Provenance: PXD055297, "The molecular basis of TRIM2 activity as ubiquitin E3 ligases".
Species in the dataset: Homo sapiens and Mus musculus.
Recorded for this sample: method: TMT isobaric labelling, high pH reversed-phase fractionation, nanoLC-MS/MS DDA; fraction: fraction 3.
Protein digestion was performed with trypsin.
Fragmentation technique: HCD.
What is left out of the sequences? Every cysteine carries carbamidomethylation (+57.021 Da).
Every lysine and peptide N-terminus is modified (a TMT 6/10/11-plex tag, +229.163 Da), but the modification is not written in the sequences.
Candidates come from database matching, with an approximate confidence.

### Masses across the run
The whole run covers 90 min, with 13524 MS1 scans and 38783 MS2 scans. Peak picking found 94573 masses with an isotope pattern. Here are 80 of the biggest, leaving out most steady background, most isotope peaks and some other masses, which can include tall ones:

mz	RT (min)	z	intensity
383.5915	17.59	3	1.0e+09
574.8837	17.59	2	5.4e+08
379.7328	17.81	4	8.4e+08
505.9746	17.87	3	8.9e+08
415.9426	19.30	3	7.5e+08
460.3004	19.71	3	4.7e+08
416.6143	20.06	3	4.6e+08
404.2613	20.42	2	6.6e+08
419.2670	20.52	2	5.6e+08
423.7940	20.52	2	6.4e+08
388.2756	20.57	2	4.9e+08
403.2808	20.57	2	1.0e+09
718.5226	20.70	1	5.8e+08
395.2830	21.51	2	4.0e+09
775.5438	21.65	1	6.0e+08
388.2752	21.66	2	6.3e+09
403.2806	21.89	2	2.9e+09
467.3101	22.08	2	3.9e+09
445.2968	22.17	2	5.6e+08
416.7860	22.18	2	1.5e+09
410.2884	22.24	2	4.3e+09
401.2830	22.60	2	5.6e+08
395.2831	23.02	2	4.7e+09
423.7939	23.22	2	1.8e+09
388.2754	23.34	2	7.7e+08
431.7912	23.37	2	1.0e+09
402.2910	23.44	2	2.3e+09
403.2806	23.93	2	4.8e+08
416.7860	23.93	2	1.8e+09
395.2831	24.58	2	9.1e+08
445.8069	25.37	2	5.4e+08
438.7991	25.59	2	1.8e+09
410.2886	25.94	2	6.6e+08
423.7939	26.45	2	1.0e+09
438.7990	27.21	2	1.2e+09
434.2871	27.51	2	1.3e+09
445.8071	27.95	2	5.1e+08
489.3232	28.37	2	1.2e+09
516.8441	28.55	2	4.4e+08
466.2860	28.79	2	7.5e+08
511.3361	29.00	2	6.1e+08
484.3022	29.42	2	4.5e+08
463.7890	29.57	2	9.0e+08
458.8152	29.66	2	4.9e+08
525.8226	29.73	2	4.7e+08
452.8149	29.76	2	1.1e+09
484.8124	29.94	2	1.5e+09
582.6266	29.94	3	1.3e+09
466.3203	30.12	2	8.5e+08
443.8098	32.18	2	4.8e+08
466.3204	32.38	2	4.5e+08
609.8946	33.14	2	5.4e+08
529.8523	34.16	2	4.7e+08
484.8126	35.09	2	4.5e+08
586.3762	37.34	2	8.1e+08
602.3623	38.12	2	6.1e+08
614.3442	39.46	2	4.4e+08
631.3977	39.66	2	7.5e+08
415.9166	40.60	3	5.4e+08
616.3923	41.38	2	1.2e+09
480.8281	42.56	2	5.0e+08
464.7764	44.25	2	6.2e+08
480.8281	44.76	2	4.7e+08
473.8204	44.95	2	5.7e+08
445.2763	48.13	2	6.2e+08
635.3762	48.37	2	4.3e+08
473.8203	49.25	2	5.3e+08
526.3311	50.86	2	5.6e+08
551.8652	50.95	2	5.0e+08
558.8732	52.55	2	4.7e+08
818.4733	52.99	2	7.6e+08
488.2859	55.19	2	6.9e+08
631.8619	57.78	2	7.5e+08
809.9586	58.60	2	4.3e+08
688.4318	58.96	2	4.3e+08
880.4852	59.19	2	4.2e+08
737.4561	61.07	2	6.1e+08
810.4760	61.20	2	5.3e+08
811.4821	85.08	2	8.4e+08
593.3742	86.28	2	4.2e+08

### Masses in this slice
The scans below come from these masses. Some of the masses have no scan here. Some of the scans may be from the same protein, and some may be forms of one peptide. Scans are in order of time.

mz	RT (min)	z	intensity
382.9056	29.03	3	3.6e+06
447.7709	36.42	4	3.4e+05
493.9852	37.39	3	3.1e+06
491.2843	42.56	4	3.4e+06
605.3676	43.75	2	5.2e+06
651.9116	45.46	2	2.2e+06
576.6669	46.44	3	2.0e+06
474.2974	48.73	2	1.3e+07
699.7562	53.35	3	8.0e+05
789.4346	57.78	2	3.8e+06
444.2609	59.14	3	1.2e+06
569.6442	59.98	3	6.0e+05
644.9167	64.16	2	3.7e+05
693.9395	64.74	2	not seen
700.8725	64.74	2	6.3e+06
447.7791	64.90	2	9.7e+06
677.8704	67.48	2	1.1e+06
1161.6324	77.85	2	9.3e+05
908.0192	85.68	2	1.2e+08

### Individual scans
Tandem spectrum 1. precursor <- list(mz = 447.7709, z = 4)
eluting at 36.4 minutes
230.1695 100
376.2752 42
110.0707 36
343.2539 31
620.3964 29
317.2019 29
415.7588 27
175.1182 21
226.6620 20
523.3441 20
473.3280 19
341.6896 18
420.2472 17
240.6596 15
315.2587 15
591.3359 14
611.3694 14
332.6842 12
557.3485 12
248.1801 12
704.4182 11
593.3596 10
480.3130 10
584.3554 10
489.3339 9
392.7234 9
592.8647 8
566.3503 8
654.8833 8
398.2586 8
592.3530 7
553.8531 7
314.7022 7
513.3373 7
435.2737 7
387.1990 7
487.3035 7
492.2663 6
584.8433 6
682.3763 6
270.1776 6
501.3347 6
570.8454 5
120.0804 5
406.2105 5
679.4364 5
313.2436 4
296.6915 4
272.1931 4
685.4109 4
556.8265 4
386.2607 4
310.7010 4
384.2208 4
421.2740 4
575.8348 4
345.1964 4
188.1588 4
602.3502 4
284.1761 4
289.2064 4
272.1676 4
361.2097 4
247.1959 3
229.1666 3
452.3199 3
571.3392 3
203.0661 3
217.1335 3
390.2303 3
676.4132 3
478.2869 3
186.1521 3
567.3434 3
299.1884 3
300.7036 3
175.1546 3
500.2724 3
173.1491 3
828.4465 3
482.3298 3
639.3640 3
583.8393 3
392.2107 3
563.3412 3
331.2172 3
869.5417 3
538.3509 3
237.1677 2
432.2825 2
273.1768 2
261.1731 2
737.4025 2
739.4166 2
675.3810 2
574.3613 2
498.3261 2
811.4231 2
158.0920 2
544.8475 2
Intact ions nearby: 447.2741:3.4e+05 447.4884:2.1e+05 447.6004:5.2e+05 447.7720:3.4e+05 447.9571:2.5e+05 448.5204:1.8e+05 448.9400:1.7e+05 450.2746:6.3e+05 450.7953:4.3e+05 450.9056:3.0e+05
Ranked matches:
#1 IHSDEKPFK (confidence 99%)
From: Zinc finger protein 59 (Zfp59, P16373)
Marked peaks:
mz,ion
110.0707,imm. H
120.0804,imm. F
230.1695,intact tag
240.6596,b2++
284.1761,b3++
310.7010,y3++
315.2587,a1
332.6842,b4-H2O++
341.6896,b4++
343.2539,b1
376.2752,y1
390.2303,b6+++
406.2105,b5++
452.3199,a2
480.3130,b2
489.3339,y4++
523.3441,y2
544.8475,y5-H2O++
553.8531,y5++
567.3434,b3
575.8348,b6-H2O++
584.8433,b6++
602.3502,y6-H2O++
611.3694,y6++
620.3964,y3
654.8833,y7++
682.3763,b4
811.4231,b5

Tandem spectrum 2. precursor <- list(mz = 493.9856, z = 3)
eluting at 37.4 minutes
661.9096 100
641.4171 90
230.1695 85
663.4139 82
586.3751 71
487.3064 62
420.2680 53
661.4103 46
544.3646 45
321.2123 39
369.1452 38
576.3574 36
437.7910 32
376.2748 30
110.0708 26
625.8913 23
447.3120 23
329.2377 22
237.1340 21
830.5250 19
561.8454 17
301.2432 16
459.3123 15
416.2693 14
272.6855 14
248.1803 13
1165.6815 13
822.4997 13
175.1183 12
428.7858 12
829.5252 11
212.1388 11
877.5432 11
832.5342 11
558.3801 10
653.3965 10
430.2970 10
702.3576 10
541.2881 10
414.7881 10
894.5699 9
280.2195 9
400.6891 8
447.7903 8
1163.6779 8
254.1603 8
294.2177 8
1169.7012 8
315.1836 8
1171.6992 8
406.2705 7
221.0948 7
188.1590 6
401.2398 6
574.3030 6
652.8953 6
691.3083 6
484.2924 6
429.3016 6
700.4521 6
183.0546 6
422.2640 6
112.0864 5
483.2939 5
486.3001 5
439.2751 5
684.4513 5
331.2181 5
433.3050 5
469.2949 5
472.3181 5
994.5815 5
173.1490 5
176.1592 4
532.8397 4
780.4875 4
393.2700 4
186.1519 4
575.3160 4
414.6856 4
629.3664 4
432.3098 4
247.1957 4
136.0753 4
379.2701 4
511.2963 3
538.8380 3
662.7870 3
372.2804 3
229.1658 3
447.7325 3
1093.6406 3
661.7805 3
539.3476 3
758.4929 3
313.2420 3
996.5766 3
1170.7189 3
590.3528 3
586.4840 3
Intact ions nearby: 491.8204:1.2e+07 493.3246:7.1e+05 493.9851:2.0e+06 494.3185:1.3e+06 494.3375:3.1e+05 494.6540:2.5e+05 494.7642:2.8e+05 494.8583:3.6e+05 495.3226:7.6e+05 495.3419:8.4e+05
Ranked matches:
#1 VSAVPRPPAK (confidence 99%)
From: Translocating chain-associated membrane protein 2 (Tram2, Q924Z5)
Marked peaks:
mz,ion
112.0864,imm. R-NH3
230.1695,intact tag
272.6855,y3++
301.2432,a1
321.2123,y4++
329.2377,b1
376.2748,y1
416.2693,b2
420.2680,b6++
429.3016,y2-H2O
439.2751,y6-NH3++
447.3120,y2
447.7903,y6++
459.3123,a3
469.2949,b3-H2O
487.3064,b3
532.8397,y8++
544.3646,y3
558.3801,a4
576.3574,y9++
586.3751,b4
641.4171,y4
780.4875,y5-NH3
822.4997,b6-NH3
877.5432,y6-NH3
894.5699,y6

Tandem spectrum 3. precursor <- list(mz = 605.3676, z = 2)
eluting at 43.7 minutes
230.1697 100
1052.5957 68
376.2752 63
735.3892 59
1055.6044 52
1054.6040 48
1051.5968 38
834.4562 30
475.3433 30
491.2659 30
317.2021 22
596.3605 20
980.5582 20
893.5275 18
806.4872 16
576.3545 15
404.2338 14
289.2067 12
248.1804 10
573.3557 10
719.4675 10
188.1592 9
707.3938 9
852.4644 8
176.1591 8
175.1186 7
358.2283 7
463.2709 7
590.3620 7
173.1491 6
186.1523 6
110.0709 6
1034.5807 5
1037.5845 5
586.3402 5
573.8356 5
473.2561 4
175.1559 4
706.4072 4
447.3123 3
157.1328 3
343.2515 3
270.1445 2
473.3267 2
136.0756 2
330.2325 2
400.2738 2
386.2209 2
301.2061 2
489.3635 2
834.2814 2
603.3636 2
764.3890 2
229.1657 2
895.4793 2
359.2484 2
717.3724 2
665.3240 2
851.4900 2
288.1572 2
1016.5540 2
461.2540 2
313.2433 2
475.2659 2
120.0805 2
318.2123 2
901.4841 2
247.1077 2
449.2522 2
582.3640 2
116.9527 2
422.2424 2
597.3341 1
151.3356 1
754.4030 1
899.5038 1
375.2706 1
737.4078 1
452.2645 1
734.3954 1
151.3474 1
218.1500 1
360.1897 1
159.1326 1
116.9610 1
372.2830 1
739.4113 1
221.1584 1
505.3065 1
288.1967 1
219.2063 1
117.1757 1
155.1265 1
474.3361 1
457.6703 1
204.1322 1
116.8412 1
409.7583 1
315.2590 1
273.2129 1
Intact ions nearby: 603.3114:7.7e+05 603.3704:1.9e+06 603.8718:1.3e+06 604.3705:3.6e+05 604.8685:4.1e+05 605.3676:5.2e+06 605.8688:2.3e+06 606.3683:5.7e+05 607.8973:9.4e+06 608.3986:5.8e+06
Ranked matches:
#1 SSSLMVK (confidence 85%)
From: Basal cell adhesion molecule (Bcam, Q9R069)
Marked peaks:
mz,ion
230.1697,intact tag
270.1445,internal-SSL-H2O
288.1572,internal-SSL
289.2067,a1
317.2021,b1
359.2484,y1-NH3
376.2752,y1
386.2209,b2-H2O
404.2338,b2
463.2709,a3
473.2561,b3-H2O
475.3433,y2
491.2659,b3
586.3402,b4-H2O
596.3605,prec-H2O++
707.3938,a5
717.3724,b5-H2O
719.4675,y4
735.3892,b5
834.4562,b6
893.5275,y6

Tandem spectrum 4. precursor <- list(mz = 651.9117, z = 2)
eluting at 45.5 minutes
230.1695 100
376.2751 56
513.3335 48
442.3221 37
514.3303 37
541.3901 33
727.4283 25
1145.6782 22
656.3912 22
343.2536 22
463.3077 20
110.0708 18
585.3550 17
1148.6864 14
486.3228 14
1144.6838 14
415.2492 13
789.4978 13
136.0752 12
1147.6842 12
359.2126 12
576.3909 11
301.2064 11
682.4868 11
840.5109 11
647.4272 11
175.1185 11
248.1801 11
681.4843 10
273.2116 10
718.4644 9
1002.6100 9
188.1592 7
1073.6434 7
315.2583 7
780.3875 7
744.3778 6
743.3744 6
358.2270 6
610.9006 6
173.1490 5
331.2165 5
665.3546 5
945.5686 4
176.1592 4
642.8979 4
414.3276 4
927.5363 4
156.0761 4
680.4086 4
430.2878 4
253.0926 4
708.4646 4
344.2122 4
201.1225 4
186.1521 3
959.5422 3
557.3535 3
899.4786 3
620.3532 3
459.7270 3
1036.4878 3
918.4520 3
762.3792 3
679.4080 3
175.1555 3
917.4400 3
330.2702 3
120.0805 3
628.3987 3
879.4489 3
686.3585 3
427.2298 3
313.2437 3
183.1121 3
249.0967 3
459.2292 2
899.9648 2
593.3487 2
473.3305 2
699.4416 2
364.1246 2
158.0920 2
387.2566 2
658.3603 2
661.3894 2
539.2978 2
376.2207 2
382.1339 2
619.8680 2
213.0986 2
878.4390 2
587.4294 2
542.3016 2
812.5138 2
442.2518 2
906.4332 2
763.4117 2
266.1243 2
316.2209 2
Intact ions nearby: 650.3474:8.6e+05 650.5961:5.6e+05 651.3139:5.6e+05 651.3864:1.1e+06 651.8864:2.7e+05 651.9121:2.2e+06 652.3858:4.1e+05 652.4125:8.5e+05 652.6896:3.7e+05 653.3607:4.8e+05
Ranked matches:
#1 AGGVAAAISK (confidence 99%)
From: ADP/ATP translocase 2 (Slc25a5, P51881)
Marked peaks:
mz,ion
230.1695,intact tag
273.2116,a1
301.2064,b1
358.2270,b2
376.2751,y1
387.2566,a3
415.2492,b3
463.3077,y2
576.3909,y3
585.3550,b5
628.3987,a6
642.8979,prec-H2O++
647.4272,y4
656.3912,b6
718.4644,y5
727.4283,b7
789.4978,y6
812.5138,a8
840.5109,b8
927.5363,b9
1002.6100,y9

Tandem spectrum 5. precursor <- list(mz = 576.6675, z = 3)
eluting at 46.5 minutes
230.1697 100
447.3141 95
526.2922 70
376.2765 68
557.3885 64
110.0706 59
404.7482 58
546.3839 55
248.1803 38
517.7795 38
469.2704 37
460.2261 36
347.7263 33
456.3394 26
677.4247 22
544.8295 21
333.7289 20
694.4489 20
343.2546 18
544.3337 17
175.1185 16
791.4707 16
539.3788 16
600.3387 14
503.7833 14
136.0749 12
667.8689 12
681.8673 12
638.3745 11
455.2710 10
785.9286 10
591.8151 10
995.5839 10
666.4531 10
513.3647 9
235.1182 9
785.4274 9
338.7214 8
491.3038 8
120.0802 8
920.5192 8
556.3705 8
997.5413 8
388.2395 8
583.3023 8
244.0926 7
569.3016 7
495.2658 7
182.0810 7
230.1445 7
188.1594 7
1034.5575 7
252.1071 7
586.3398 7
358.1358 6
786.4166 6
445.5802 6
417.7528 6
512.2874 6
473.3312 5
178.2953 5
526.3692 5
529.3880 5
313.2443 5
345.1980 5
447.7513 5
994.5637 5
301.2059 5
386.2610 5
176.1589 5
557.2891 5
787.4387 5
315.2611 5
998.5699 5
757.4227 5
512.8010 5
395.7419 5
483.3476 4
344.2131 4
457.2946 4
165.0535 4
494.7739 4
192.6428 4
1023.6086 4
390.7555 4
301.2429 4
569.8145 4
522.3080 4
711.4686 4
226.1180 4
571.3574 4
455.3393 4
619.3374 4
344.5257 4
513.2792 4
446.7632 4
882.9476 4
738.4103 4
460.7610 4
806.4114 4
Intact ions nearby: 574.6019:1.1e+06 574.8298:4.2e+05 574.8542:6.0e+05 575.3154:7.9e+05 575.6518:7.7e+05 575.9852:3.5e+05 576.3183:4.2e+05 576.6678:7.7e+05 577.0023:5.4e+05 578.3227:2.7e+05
Ranked matches:
#1 LLTHNENMVAK (confidence 99%)
From: Large ribosomal subunit protein uL1 (Rpl10a, P53026)
Marked peaks:
mz,ion
110.0706,imm. H
230.1697,intact tag
244.0926,internal-NE
315.2611,a1
338.7214,b4-H2O++
343.2546,b1
347.7263,b4++
358.1358,internal-NEN
376.2765,y1
395.7419,b5-H2O++
404.7482,b5++
447.3141,y2
456.3394,b2
460.7610,y6++
469.2704,b6++
517.7795,y7++
526.2922,b7++
529.3880,a3
539.3788,b3-H2O
546.3839,y3
557.3885,b3
583.3023,b8-NH3++
591.8151,b8++
666.4531,a4
667.8689,b10-H2O++
677.4247,y4
694.4489,b4
791.4707,y5
920.5192,y6
1034.5575,y7

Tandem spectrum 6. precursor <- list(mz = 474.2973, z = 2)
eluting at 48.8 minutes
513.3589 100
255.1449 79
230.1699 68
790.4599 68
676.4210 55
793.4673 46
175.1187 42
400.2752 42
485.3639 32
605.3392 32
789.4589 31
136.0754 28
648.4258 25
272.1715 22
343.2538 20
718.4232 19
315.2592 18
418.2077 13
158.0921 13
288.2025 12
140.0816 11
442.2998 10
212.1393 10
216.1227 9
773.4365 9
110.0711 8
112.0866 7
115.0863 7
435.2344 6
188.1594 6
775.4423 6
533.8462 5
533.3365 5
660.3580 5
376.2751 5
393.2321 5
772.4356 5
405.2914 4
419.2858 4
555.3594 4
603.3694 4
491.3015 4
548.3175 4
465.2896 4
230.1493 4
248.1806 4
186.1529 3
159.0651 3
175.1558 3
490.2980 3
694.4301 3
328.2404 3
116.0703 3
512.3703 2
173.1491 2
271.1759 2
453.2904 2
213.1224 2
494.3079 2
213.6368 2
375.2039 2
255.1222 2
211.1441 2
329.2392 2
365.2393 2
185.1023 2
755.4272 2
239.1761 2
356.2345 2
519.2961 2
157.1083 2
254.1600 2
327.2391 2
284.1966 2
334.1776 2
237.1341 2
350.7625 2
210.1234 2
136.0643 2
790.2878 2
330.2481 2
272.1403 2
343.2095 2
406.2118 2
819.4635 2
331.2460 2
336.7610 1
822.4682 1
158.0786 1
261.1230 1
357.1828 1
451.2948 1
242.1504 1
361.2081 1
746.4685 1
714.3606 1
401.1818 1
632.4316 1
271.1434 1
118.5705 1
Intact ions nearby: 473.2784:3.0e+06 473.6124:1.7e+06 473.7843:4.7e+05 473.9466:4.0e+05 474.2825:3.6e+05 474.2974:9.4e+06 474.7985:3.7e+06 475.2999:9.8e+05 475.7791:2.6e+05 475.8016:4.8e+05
Ranked matches: not identified

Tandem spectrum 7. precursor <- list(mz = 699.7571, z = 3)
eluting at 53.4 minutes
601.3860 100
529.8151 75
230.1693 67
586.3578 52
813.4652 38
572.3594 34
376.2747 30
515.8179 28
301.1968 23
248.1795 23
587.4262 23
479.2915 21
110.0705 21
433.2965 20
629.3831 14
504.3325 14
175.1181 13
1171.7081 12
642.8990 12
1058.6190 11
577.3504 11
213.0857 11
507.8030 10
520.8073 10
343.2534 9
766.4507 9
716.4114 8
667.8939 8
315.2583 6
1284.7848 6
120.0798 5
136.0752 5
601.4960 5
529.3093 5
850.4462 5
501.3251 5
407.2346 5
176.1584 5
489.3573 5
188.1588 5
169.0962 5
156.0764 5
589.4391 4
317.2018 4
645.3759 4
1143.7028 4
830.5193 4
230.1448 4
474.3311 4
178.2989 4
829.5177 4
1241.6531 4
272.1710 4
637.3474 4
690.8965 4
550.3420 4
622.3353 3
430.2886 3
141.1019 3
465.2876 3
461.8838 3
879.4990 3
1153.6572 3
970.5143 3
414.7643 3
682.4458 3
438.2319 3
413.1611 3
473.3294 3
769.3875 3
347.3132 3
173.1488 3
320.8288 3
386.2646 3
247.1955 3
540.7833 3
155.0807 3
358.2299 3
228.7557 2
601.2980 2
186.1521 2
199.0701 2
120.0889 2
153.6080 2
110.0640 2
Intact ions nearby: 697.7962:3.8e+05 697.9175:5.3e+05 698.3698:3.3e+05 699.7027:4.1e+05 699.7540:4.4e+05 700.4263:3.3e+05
Ranked matches:
#1 KPGSETIIPDPAGK (confidence 99%)
From: Peroxiredoxin-4 (Prdx4, O08807)
Marked peaks:
mz,ion
141.1019,internal-PA-CO
155.0807,internal-PG
169.0962,internal-PA
213.0857,internal-PD
230.1693,intact tag
301.1968,y4++
376.2747,y1
407.2346,y6++
433.2965,y2
479.2915,b5++
504.3325,y3
520.8073,b6-H2O++
529.8151,b6++
577.3504,b7-H2O++
586.3578,b7++
587.4262,b1
601.3860,y4
642.8990,b8++
716.4114,y5
813.4652,y6
1058.6190,b6
1171.7081,b7
1284.7848,b8

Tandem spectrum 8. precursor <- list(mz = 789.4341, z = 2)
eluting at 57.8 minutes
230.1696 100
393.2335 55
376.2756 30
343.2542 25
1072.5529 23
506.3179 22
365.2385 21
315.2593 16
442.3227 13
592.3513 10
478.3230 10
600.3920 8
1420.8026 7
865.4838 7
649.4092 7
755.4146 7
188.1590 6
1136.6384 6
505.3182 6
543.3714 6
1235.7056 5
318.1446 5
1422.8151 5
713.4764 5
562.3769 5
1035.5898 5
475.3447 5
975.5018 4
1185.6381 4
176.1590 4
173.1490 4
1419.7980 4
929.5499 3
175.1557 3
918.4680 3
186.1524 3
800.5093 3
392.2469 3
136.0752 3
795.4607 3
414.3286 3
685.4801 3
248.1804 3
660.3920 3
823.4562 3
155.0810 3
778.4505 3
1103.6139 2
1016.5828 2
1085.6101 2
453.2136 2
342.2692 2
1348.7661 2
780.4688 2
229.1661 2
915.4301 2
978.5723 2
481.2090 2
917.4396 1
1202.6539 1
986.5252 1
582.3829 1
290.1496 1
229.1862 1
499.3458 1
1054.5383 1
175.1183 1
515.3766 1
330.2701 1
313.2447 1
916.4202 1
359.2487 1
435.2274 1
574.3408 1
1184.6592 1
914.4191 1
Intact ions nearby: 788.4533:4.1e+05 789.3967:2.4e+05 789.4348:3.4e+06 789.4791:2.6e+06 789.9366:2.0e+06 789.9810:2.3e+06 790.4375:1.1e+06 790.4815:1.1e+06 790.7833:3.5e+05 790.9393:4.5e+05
Ranked matches:
#1 YLPGYYSEK (confidence 99%)
From: TBC1 domain family member 10A (Tbc1d10a, P58802)
Marked peaks:
mz,ion
136.0752,imm. Y
230.1696,intact tag
318.1446,internal-PGY
359.2487,y1-NH3
365.2385,a1
376.2756,y1
393.2335,b1
478.3230,a2
481.2090,internal-PGYY
505.3182,y2
506.3179,b2
574.3408,y3-H2O
592.3513,y3
660.3920,b4
755.4146,y4
795.4607,a5
823.4562,b5
975.5018,y6
986.5252,b6
1054.5383,y7-H2O
1072.5529,y7
1185.6381,y8
Probable co-eluting peptide: IVTGLSESSVK (2+), giving b2 442.3227, y2 475.3447, b3 543.3714, y3 562.3769, b4 600.3920, y4 649.4092, b5 713.4764, y5 778.4505, b6 800.5093, y6 865.4838, b7 929.5499, y7 978.5723, b8 1016.5828, y8 1035.5898, b9 1103.6139, y9 1136.6384, y10 1235.7056

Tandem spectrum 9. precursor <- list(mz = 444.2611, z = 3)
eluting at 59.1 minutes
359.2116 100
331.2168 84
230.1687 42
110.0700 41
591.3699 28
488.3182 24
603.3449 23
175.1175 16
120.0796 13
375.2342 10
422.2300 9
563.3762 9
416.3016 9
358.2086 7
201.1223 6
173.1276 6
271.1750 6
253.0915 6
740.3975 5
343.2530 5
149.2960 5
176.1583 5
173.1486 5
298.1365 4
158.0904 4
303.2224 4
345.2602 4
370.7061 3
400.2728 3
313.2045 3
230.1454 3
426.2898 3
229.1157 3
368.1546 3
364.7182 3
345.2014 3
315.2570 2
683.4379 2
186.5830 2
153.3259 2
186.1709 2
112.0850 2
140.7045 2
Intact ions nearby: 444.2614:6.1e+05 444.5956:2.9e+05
Ranked matches:
#1 TIFHDISLR (confidence 99%)
From: Small ribosomal subunit protein uS5m (Mrps5, Q99N87)
Marked peaks:
mz,ion
110.0700,imm. H
112.0850,imm. R-NH3
120.0796,imm. F
158.0904,y1-NH3
173.1276,internal-IS-CO
175.1175,y1
201.1223,internal-IS
229.1157,internal-DI
230.1687,intact tag
253.0915,internal-HD
271.1750,y2-NH3
303.2224,a1
331.2168,b1
358.2086,y3-NH3
364.7182,b4++
370.7061,y6++
375.2342,y3
416.3016,a2
422.2300,b5++
426.2898,b2-H2O
488.3182,y4
563.3762,a3
591.3699,b3
603.3449,y5
740.3975,y6

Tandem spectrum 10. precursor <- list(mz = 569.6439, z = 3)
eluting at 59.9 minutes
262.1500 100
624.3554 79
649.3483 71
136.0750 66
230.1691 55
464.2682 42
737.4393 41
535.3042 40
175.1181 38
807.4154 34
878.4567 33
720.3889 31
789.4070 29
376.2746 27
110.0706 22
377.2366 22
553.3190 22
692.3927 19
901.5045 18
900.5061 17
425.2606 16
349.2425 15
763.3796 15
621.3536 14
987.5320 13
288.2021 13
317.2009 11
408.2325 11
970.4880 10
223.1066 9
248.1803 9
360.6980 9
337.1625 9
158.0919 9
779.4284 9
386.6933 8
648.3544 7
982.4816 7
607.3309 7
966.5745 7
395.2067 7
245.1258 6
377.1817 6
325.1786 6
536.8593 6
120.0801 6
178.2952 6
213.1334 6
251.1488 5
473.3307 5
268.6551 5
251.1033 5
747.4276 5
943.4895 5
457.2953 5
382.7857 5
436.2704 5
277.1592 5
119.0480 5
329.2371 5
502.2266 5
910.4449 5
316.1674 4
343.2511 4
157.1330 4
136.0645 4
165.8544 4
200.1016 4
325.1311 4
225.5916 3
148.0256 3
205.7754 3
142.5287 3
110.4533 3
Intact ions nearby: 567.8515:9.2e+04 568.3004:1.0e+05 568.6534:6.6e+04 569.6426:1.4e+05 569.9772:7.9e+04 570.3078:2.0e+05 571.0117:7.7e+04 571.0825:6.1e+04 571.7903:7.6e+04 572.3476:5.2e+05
Ranked matches:
#1 SFANASYLAQHLR (confidence 99%)
From: Zinc finger protein 362 (ZNF362, Q5T0B9, Homo sapiens)
Marked peaks:
mz,ion
110.0706,imm. H
120.0801,imm. F
136.0750,imm. Y
158.0919,y1-NH3
175.1181,y1
200.1016,internal-AQ
213.1334,y3++
223.1066,internal-SY-CO
230.1691,intact tag
251.1033,internal-SY
251.1488,internal-HL
277.1592,y4++
288.2021,y2
317.2009,b1
337.1625,internal-AQH
408.2325,y3-NH3
425.2606,y3
436.2704,a2
464.2682,b2
535.3042,b3
553.3190,y4
607.3309,y5-NH3
621.3536,a4
624.3554,y5
649.3483,b4
692.3927,a5
720.3889,b5
737.4393,y6
789.4070,b6-H2O
807.4154,b6
900.5061,y7
901.5045,y7 M+1
970.4880,b7
987.5320,y8

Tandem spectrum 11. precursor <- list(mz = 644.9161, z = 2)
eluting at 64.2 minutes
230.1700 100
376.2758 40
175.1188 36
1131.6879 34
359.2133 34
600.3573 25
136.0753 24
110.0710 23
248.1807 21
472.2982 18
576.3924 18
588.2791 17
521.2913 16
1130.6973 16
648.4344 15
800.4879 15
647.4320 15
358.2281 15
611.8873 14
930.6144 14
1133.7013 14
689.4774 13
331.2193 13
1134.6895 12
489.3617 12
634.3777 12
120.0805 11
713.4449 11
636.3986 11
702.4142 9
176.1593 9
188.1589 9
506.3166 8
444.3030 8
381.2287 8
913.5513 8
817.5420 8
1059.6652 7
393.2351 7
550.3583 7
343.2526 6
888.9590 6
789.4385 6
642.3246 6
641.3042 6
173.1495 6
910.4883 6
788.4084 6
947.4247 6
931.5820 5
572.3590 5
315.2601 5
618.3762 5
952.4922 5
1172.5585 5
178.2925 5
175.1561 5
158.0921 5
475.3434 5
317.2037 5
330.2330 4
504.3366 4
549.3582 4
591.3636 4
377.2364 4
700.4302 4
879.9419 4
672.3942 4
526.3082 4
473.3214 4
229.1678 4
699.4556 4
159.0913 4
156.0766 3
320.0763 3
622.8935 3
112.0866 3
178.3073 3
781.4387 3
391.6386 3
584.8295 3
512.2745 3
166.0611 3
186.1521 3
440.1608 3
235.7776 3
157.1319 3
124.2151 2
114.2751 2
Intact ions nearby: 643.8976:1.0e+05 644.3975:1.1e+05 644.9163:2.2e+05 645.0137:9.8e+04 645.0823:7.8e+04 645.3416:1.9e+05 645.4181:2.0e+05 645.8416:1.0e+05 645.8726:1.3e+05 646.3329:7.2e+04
Ranked matches:
#1 ELQISLK (confidence 75%)
From: Large ribosomal subunit protein uL1 (Rpl10a, P53026) (or a close relative), if the peptide is right
Marked peaks:
mz,ion
230.1700,intact tag
331.2193,a1
359.2133,b1
376.2758,y1
444.3030,a2
472.2982,b2
489.3617,y2
572.3590,a3
576.3924,y3
600.3573,b3
636.3986,prec-NH3++
689.4774,y4
713.4449,b4
817.5420,y5
913.5513,b6
930.6144,y6

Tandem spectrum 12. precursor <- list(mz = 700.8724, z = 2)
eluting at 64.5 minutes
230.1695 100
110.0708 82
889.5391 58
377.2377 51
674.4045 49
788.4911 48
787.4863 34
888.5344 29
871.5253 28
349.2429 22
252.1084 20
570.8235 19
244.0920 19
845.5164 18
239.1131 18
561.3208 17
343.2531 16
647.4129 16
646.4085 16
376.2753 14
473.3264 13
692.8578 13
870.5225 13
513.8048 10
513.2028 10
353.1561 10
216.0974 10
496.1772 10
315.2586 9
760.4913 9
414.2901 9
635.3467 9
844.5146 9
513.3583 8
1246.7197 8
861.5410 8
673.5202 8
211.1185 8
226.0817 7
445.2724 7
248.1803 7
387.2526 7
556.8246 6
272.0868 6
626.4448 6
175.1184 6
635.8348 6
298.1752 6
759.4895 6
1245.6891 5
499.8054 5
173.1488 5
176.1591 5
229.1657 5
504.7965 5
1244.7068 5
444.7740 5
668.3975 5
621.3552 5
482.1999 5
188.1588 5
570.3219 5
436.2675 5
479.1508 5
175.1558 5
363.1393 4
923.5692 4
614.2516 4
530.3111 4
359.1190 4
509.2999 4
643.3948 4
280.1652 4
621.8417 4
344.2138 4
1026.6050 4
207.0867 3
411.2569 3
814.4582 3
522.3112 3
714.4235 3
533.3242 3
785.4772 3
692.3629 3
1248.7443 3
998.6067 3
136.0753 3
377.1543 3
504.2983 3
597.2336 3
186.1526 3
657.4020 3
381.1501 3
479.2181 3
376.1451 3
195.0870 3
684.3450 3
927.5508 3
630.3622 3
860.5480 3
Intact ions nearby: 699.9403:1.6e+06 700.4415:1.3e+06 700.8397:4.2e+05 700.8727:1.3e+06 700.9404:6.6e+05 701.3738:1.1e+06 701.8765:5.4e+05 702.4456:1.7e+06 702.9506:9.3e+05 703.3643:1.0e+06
Ranked matches:
#1 FPSLLTHNEN (confidence 99%)
From: Large ribosomal subunit protein uL1 (Rpl10a, P53026)
Marked peaks:
mz,ion
110.0708,imm. H
230.1695,intact tag
244.0920,y2-H2O
280.1652,internal-PSL-H2O
298.1752,internal-PSL
349.2429,a1
353.1561,internal-THN
359.1190,y3-NH3
363.1393,internal-HNE-H2O
376.1451,y3
377.2377,b1
381.1501,internal-HNE
411.2569,internal-PSLL
482.1999,internal-THNE
496.1772,y4-NH3
504.2983,b7-H2O++
513.2028,y4
533.3242,a3
561.3208,b3
570.3219,b8++
614.2516,y5
646.4085,a4
674.4045,b4
692.3629,prec-NH3++
759.4895,a5
787.4863,b5
870.5225,b6-H2O
888.5344,b6

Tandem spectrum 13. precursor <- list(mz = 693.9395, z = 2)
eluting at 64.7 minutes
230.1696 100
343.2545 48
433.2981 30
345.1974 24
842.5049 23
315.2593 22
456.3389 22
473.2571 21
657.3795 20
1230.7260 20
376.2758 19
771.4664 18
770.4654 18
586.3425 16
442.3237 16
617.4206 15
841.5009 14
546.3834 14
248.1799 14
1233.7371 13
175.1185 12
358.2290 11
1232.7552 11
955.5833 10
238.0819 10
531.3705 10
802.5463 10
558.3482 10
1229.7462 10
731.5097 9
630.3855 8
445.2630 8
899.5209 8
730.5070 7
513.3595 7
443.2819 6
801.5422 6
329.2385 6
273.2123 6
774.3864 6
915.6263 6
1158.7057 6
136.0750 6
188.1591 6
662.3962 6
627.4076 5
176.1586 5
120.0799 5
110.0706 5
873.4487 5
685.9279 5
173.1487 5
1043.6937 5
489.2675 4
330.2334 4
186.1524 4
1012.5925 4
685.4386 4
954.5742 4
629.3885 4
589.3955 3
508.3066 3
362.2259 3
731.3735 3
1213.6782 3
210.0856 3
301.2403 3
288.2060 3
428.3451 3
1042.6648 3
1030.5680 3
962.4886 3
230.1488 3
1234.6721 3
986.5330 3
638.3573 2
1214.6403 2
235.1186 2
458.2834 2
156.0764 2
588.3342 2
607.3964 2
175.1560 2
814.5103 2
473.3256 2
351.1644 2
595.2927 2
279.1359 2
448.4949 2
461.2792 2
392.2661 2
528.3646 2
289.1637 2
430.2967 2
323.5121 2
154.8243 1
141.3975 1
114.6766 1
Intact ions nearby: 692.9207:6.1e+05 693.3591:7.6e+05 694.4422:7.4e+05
Ranked matches:
#1 DQLALAIGK (confidence 99%)
From: Elongation factor Ts, mitochondrial (Tsfm, Q9CZR8)
Marked peaks:
mz,ion
230.1696,intact tag
345.1974,b1
376.2758,y1
433.2981,y2
445.2630,a2
473.2571,b2
546.3834,y3
558.3482,a3
586.3425,b3
617.4206,y4
629.3885,a4
657.3795,b4
730.5070,y5
770.4654,b5
801.5422,y6
841.5009,b6

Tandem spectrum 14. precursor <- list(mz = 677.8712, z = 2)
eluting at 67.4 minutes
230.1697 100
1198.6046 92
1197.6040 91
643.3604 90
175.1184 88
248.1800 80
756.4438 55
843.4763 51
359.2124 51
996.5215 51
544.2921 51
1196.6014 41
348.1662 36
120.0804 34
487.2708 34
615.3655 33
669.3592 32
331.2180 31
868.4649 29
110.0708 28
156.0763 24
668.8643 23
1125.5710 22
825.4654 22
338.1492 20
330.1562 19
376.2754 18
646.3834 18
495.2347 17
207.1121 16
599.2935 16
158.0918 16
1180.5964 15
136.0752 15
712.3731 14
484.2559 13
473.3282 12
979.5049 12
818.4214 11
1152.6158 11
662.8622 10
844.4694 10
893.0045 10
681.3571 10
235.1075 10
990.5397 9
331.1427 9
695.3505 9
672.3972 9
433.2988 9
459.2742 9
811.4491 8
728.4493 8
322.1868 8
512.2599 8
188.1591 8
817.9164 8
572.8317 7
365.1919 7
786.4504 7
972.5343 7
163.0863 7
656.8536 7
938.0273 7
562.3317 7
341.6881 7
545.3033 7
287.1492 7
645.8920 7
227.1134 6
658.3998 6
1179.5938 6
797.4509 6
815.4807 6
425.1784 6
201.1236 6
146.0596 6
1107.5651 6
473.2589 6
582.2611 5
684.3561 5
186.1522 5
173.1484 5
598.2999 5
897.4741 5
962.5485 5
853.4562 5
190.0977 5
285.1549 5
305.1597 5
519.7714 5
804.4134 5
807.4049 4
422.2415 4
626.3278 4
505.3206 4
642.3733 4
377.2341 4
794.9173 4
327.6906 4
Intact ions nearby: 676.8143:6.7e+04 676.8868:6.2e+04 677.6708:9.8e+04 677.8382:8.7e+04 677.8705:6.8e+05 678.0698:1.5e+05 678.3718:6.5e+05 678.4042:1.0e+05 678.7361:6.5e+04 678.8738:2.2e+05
Ranked matches:
#1 EQGVLSFW[+3.9949]R (confidence 90%)
From: ADP/ATP translocase 2 (Slc25a5, P51881) (or a close relative)
Marked peaks:
mz,ion
120.0804,imm. F
158.0918,y1-NH3
175.1184,y1
201.1236,internal-LS
207.1121,internal-SF-CO
230.1697,intact tag
235.1075,internal-SF
285.1549,internal-QGV
331.2180,a1
338.1492,internal-FW[+3.9949]
348.1662,y2-NH3
359.2124,b1
365.1919,y2
425.1784,internal-SFW[+3.9949]
459.2742,a2
487.2708,b2
495.2347,y3-NH3
512.2599,y3
544.2921,b3
582.2611,y4-NH3
599.2935,y4
615.3655,a4
626.3278,b4-NH3
643.3604,b4
668.8643,prec-H2O++
669.3592,prec-NH3++
695.3505,y5-NH3
712.3731,y5
728.4493,a5
756.4438,b5
811.4491,y6
815.4807,a6
825.4654,b6-H2O
843.4763,b6
868.4649,y7
962.5485,a7
972.5343,b7-H2O
979.5049,y8-NH3
990.5397,b7
996.5215,y8

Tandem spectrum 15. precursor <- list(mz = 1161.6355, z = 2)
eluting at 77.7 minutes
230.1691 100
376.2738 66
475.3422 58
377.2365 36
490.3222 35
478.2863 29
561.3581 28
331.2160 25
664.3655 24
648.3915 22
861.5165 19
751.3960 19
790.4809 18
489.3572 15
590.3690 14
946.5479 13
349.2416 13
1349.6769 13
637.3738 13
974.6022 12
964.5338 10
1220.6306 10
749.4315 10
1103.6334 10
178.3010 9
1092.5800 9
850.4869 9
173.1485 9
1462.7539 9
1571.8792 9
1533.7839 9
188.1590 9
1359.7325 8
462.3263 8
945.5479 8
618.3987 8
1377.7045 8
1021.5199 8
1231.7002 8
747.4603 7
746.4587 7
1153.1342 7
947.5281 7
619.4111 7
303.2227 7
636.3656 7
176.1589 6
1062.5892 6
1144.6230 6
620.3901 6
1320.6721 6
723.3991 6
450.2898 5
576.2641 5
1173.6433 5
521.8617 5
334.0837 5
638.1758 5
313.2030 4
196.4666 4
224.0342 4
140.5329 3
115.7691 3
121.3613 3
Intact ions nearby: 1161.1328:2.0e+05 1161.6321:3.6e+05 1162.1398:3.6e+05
Ranked matches:
#1 TFWSPTAQLDAQQEIK selected as M+1 (confidence 98%)
From: WD repeat-containing protein 41 (Wdr41, Q3UDP0)
Marked peaks:
mz,ion
230.1691,intact tag
303.2227,a1
331.2160,b1
376.2738,y1
450.2898,a2
478.2863,b2
489.3572,y2
618.3987,y3
636.3656,a3
637.3738,a3 M+1
664.3655,b3
723.3991,a4
746.4587,y4
747.4603,y4 M+1
751.3960,b4
945.5479,y6
946.5479,y6 M+1

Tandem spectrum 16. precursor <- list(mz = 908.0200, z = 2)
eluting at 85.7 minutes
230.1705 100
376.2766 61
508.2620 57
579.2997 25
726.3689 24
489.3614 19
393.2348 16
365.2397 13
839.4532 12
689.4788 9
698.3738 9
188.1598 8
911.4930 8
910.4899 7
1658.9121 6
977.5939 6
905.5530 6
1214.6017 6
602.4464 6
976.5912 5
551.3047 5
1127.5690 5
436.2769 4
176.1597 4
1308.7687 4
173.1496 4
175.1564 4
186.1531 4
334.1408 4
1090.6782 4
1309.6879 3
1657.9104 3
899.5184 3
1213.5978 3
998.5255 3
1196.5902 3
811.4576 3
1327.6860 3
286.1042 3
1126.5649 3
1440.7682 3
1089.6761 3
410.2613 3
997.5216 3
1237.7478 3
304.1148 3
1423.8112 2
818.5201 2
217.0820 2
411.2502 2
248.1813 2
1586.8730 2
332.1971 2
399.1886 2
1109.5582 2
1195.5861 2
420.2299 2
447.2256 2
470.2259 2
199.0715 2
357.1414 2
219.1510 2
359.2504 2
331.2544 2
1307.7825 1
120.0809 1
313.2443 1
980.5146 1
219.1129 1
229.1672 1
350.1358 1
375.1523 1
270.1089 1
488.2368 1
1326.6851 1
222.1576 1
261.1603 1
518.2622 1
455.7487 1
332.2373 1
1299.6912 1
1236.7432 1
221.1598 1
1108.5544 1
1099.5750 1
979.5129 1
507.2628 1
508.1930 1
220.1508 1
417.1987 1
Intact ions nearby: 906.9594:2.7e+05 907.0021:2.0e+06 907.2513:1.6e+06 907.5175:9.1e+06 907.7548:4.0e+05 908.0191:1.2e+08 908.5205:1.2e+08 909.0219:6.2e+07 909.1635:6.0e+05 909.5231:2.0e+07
Ranked matches:
#1 YDAFLASESLIK (confidence 99%)
From: Large ribosomal subunit protein uL1 (Rpl10a, P53026)
Marked peaks:
mz,ion
120.0809,imm. F
199.0715,internal-SE-H2O
217.0820,internal-SE
219.1129,internal-AF
230.1705,intact tag
261.1603,internal-FL
286.1042,internal-SES-H2O
304.1148,internal-SES
332.1971,internal-AFL
334.1408,internal-DAF
359.2504,y1-NH3
365.2397,a1
375.1523,internal-ASES
376.2766,y1
393.2348,b1
417.1987,internal-SESL
447.2256,internal-DAFL
489.3614,y2
508.2620,b2
551.3047,a3
579.2997,b3
602.4464,y3
689.4788,y4
698.3738,a4
726.3689,b4
811.4576,a5
818.5201,y5
839.4532,b5
905.5530,y6
910.4899,b6
911.4930,b6 M+1
976.5912,y7
977.5939,y7 M+1
979.5129,b7-H2O
980.5146,b7-H2O M+1
997.5216,b7
998.5255,b7 M+1
1089.6761,y8
1090.6782,y8 M+1
1108.5544,b8-H2O
1126.5649,b8
1195.5861,b9-H2O
1213.5978,b9
1236.7432,y9
1307.7825,y10
1326.6851,b10

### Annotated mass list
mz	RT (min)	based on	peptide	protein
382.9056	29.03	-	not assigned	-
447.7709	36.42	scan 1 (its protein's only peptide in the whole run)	IHSDEKPFK	Zfp59 (rests on one peptide)
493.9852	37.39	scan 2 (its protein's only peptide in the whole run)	VSAVPRPPAK	Tram2 (rests on one peptide)
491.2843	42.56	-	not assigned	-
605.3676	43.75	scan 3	SSSLMVK	Bcam
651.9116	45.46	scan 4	AGGVAAAISK	Slc25a5
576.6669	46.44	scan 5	LLTHNENMVAK	Rpl10a
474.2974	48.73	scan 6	not assigned	-
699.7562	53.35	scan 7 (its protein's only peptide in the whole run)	KPGSETIIPDPAGK	Prdx4 (rests on one peptide)
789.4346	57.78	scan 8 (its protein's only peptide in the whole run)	YLPGYYSEK	Tbc1d10a (rests on one peptide)
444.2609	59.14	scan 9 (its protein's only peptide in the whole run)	TIFHDISLR	Mrps5 (rests on one peptide)
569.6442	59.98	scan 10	SFANASYLAQHLR	ZNF362
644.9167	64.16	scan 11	ELQISLK (uncertain)	Rpl10a (or a close relative), if the peptide is right
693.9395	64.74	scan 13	DQLALAIGK	Tsfm
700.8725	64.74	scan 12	FPSLLTHNEN	Rpl10a
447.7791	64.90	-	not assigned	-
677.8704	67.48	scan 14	EQGVLSFW[+3.9949]R	Slc25a5 (or a close relative)
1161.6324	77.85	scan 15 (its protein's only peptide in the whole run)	TFWSPTAQLDAQQEIK selected as M+1	Wdr41 (rests on one peptide)
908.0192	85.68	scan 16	YDAFLASESLIK	Rpl10a

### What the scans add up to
- Scans 4 and 14: 2 peptides of ADP/ATP translocase 2 (Slc25a5, P51881). These scans cover residues 14-23 and 64-72 of its 298 residues. 1 of the peptides could also come from a close relative.
- Scans 5, 12 and 16: 3 peptides of Large ribosomal subunit protein uL1 (Rpl10a, P53026). These scans cover residues 107-118 and 134-147 of its 217 residues. Scan 11 may belong here too.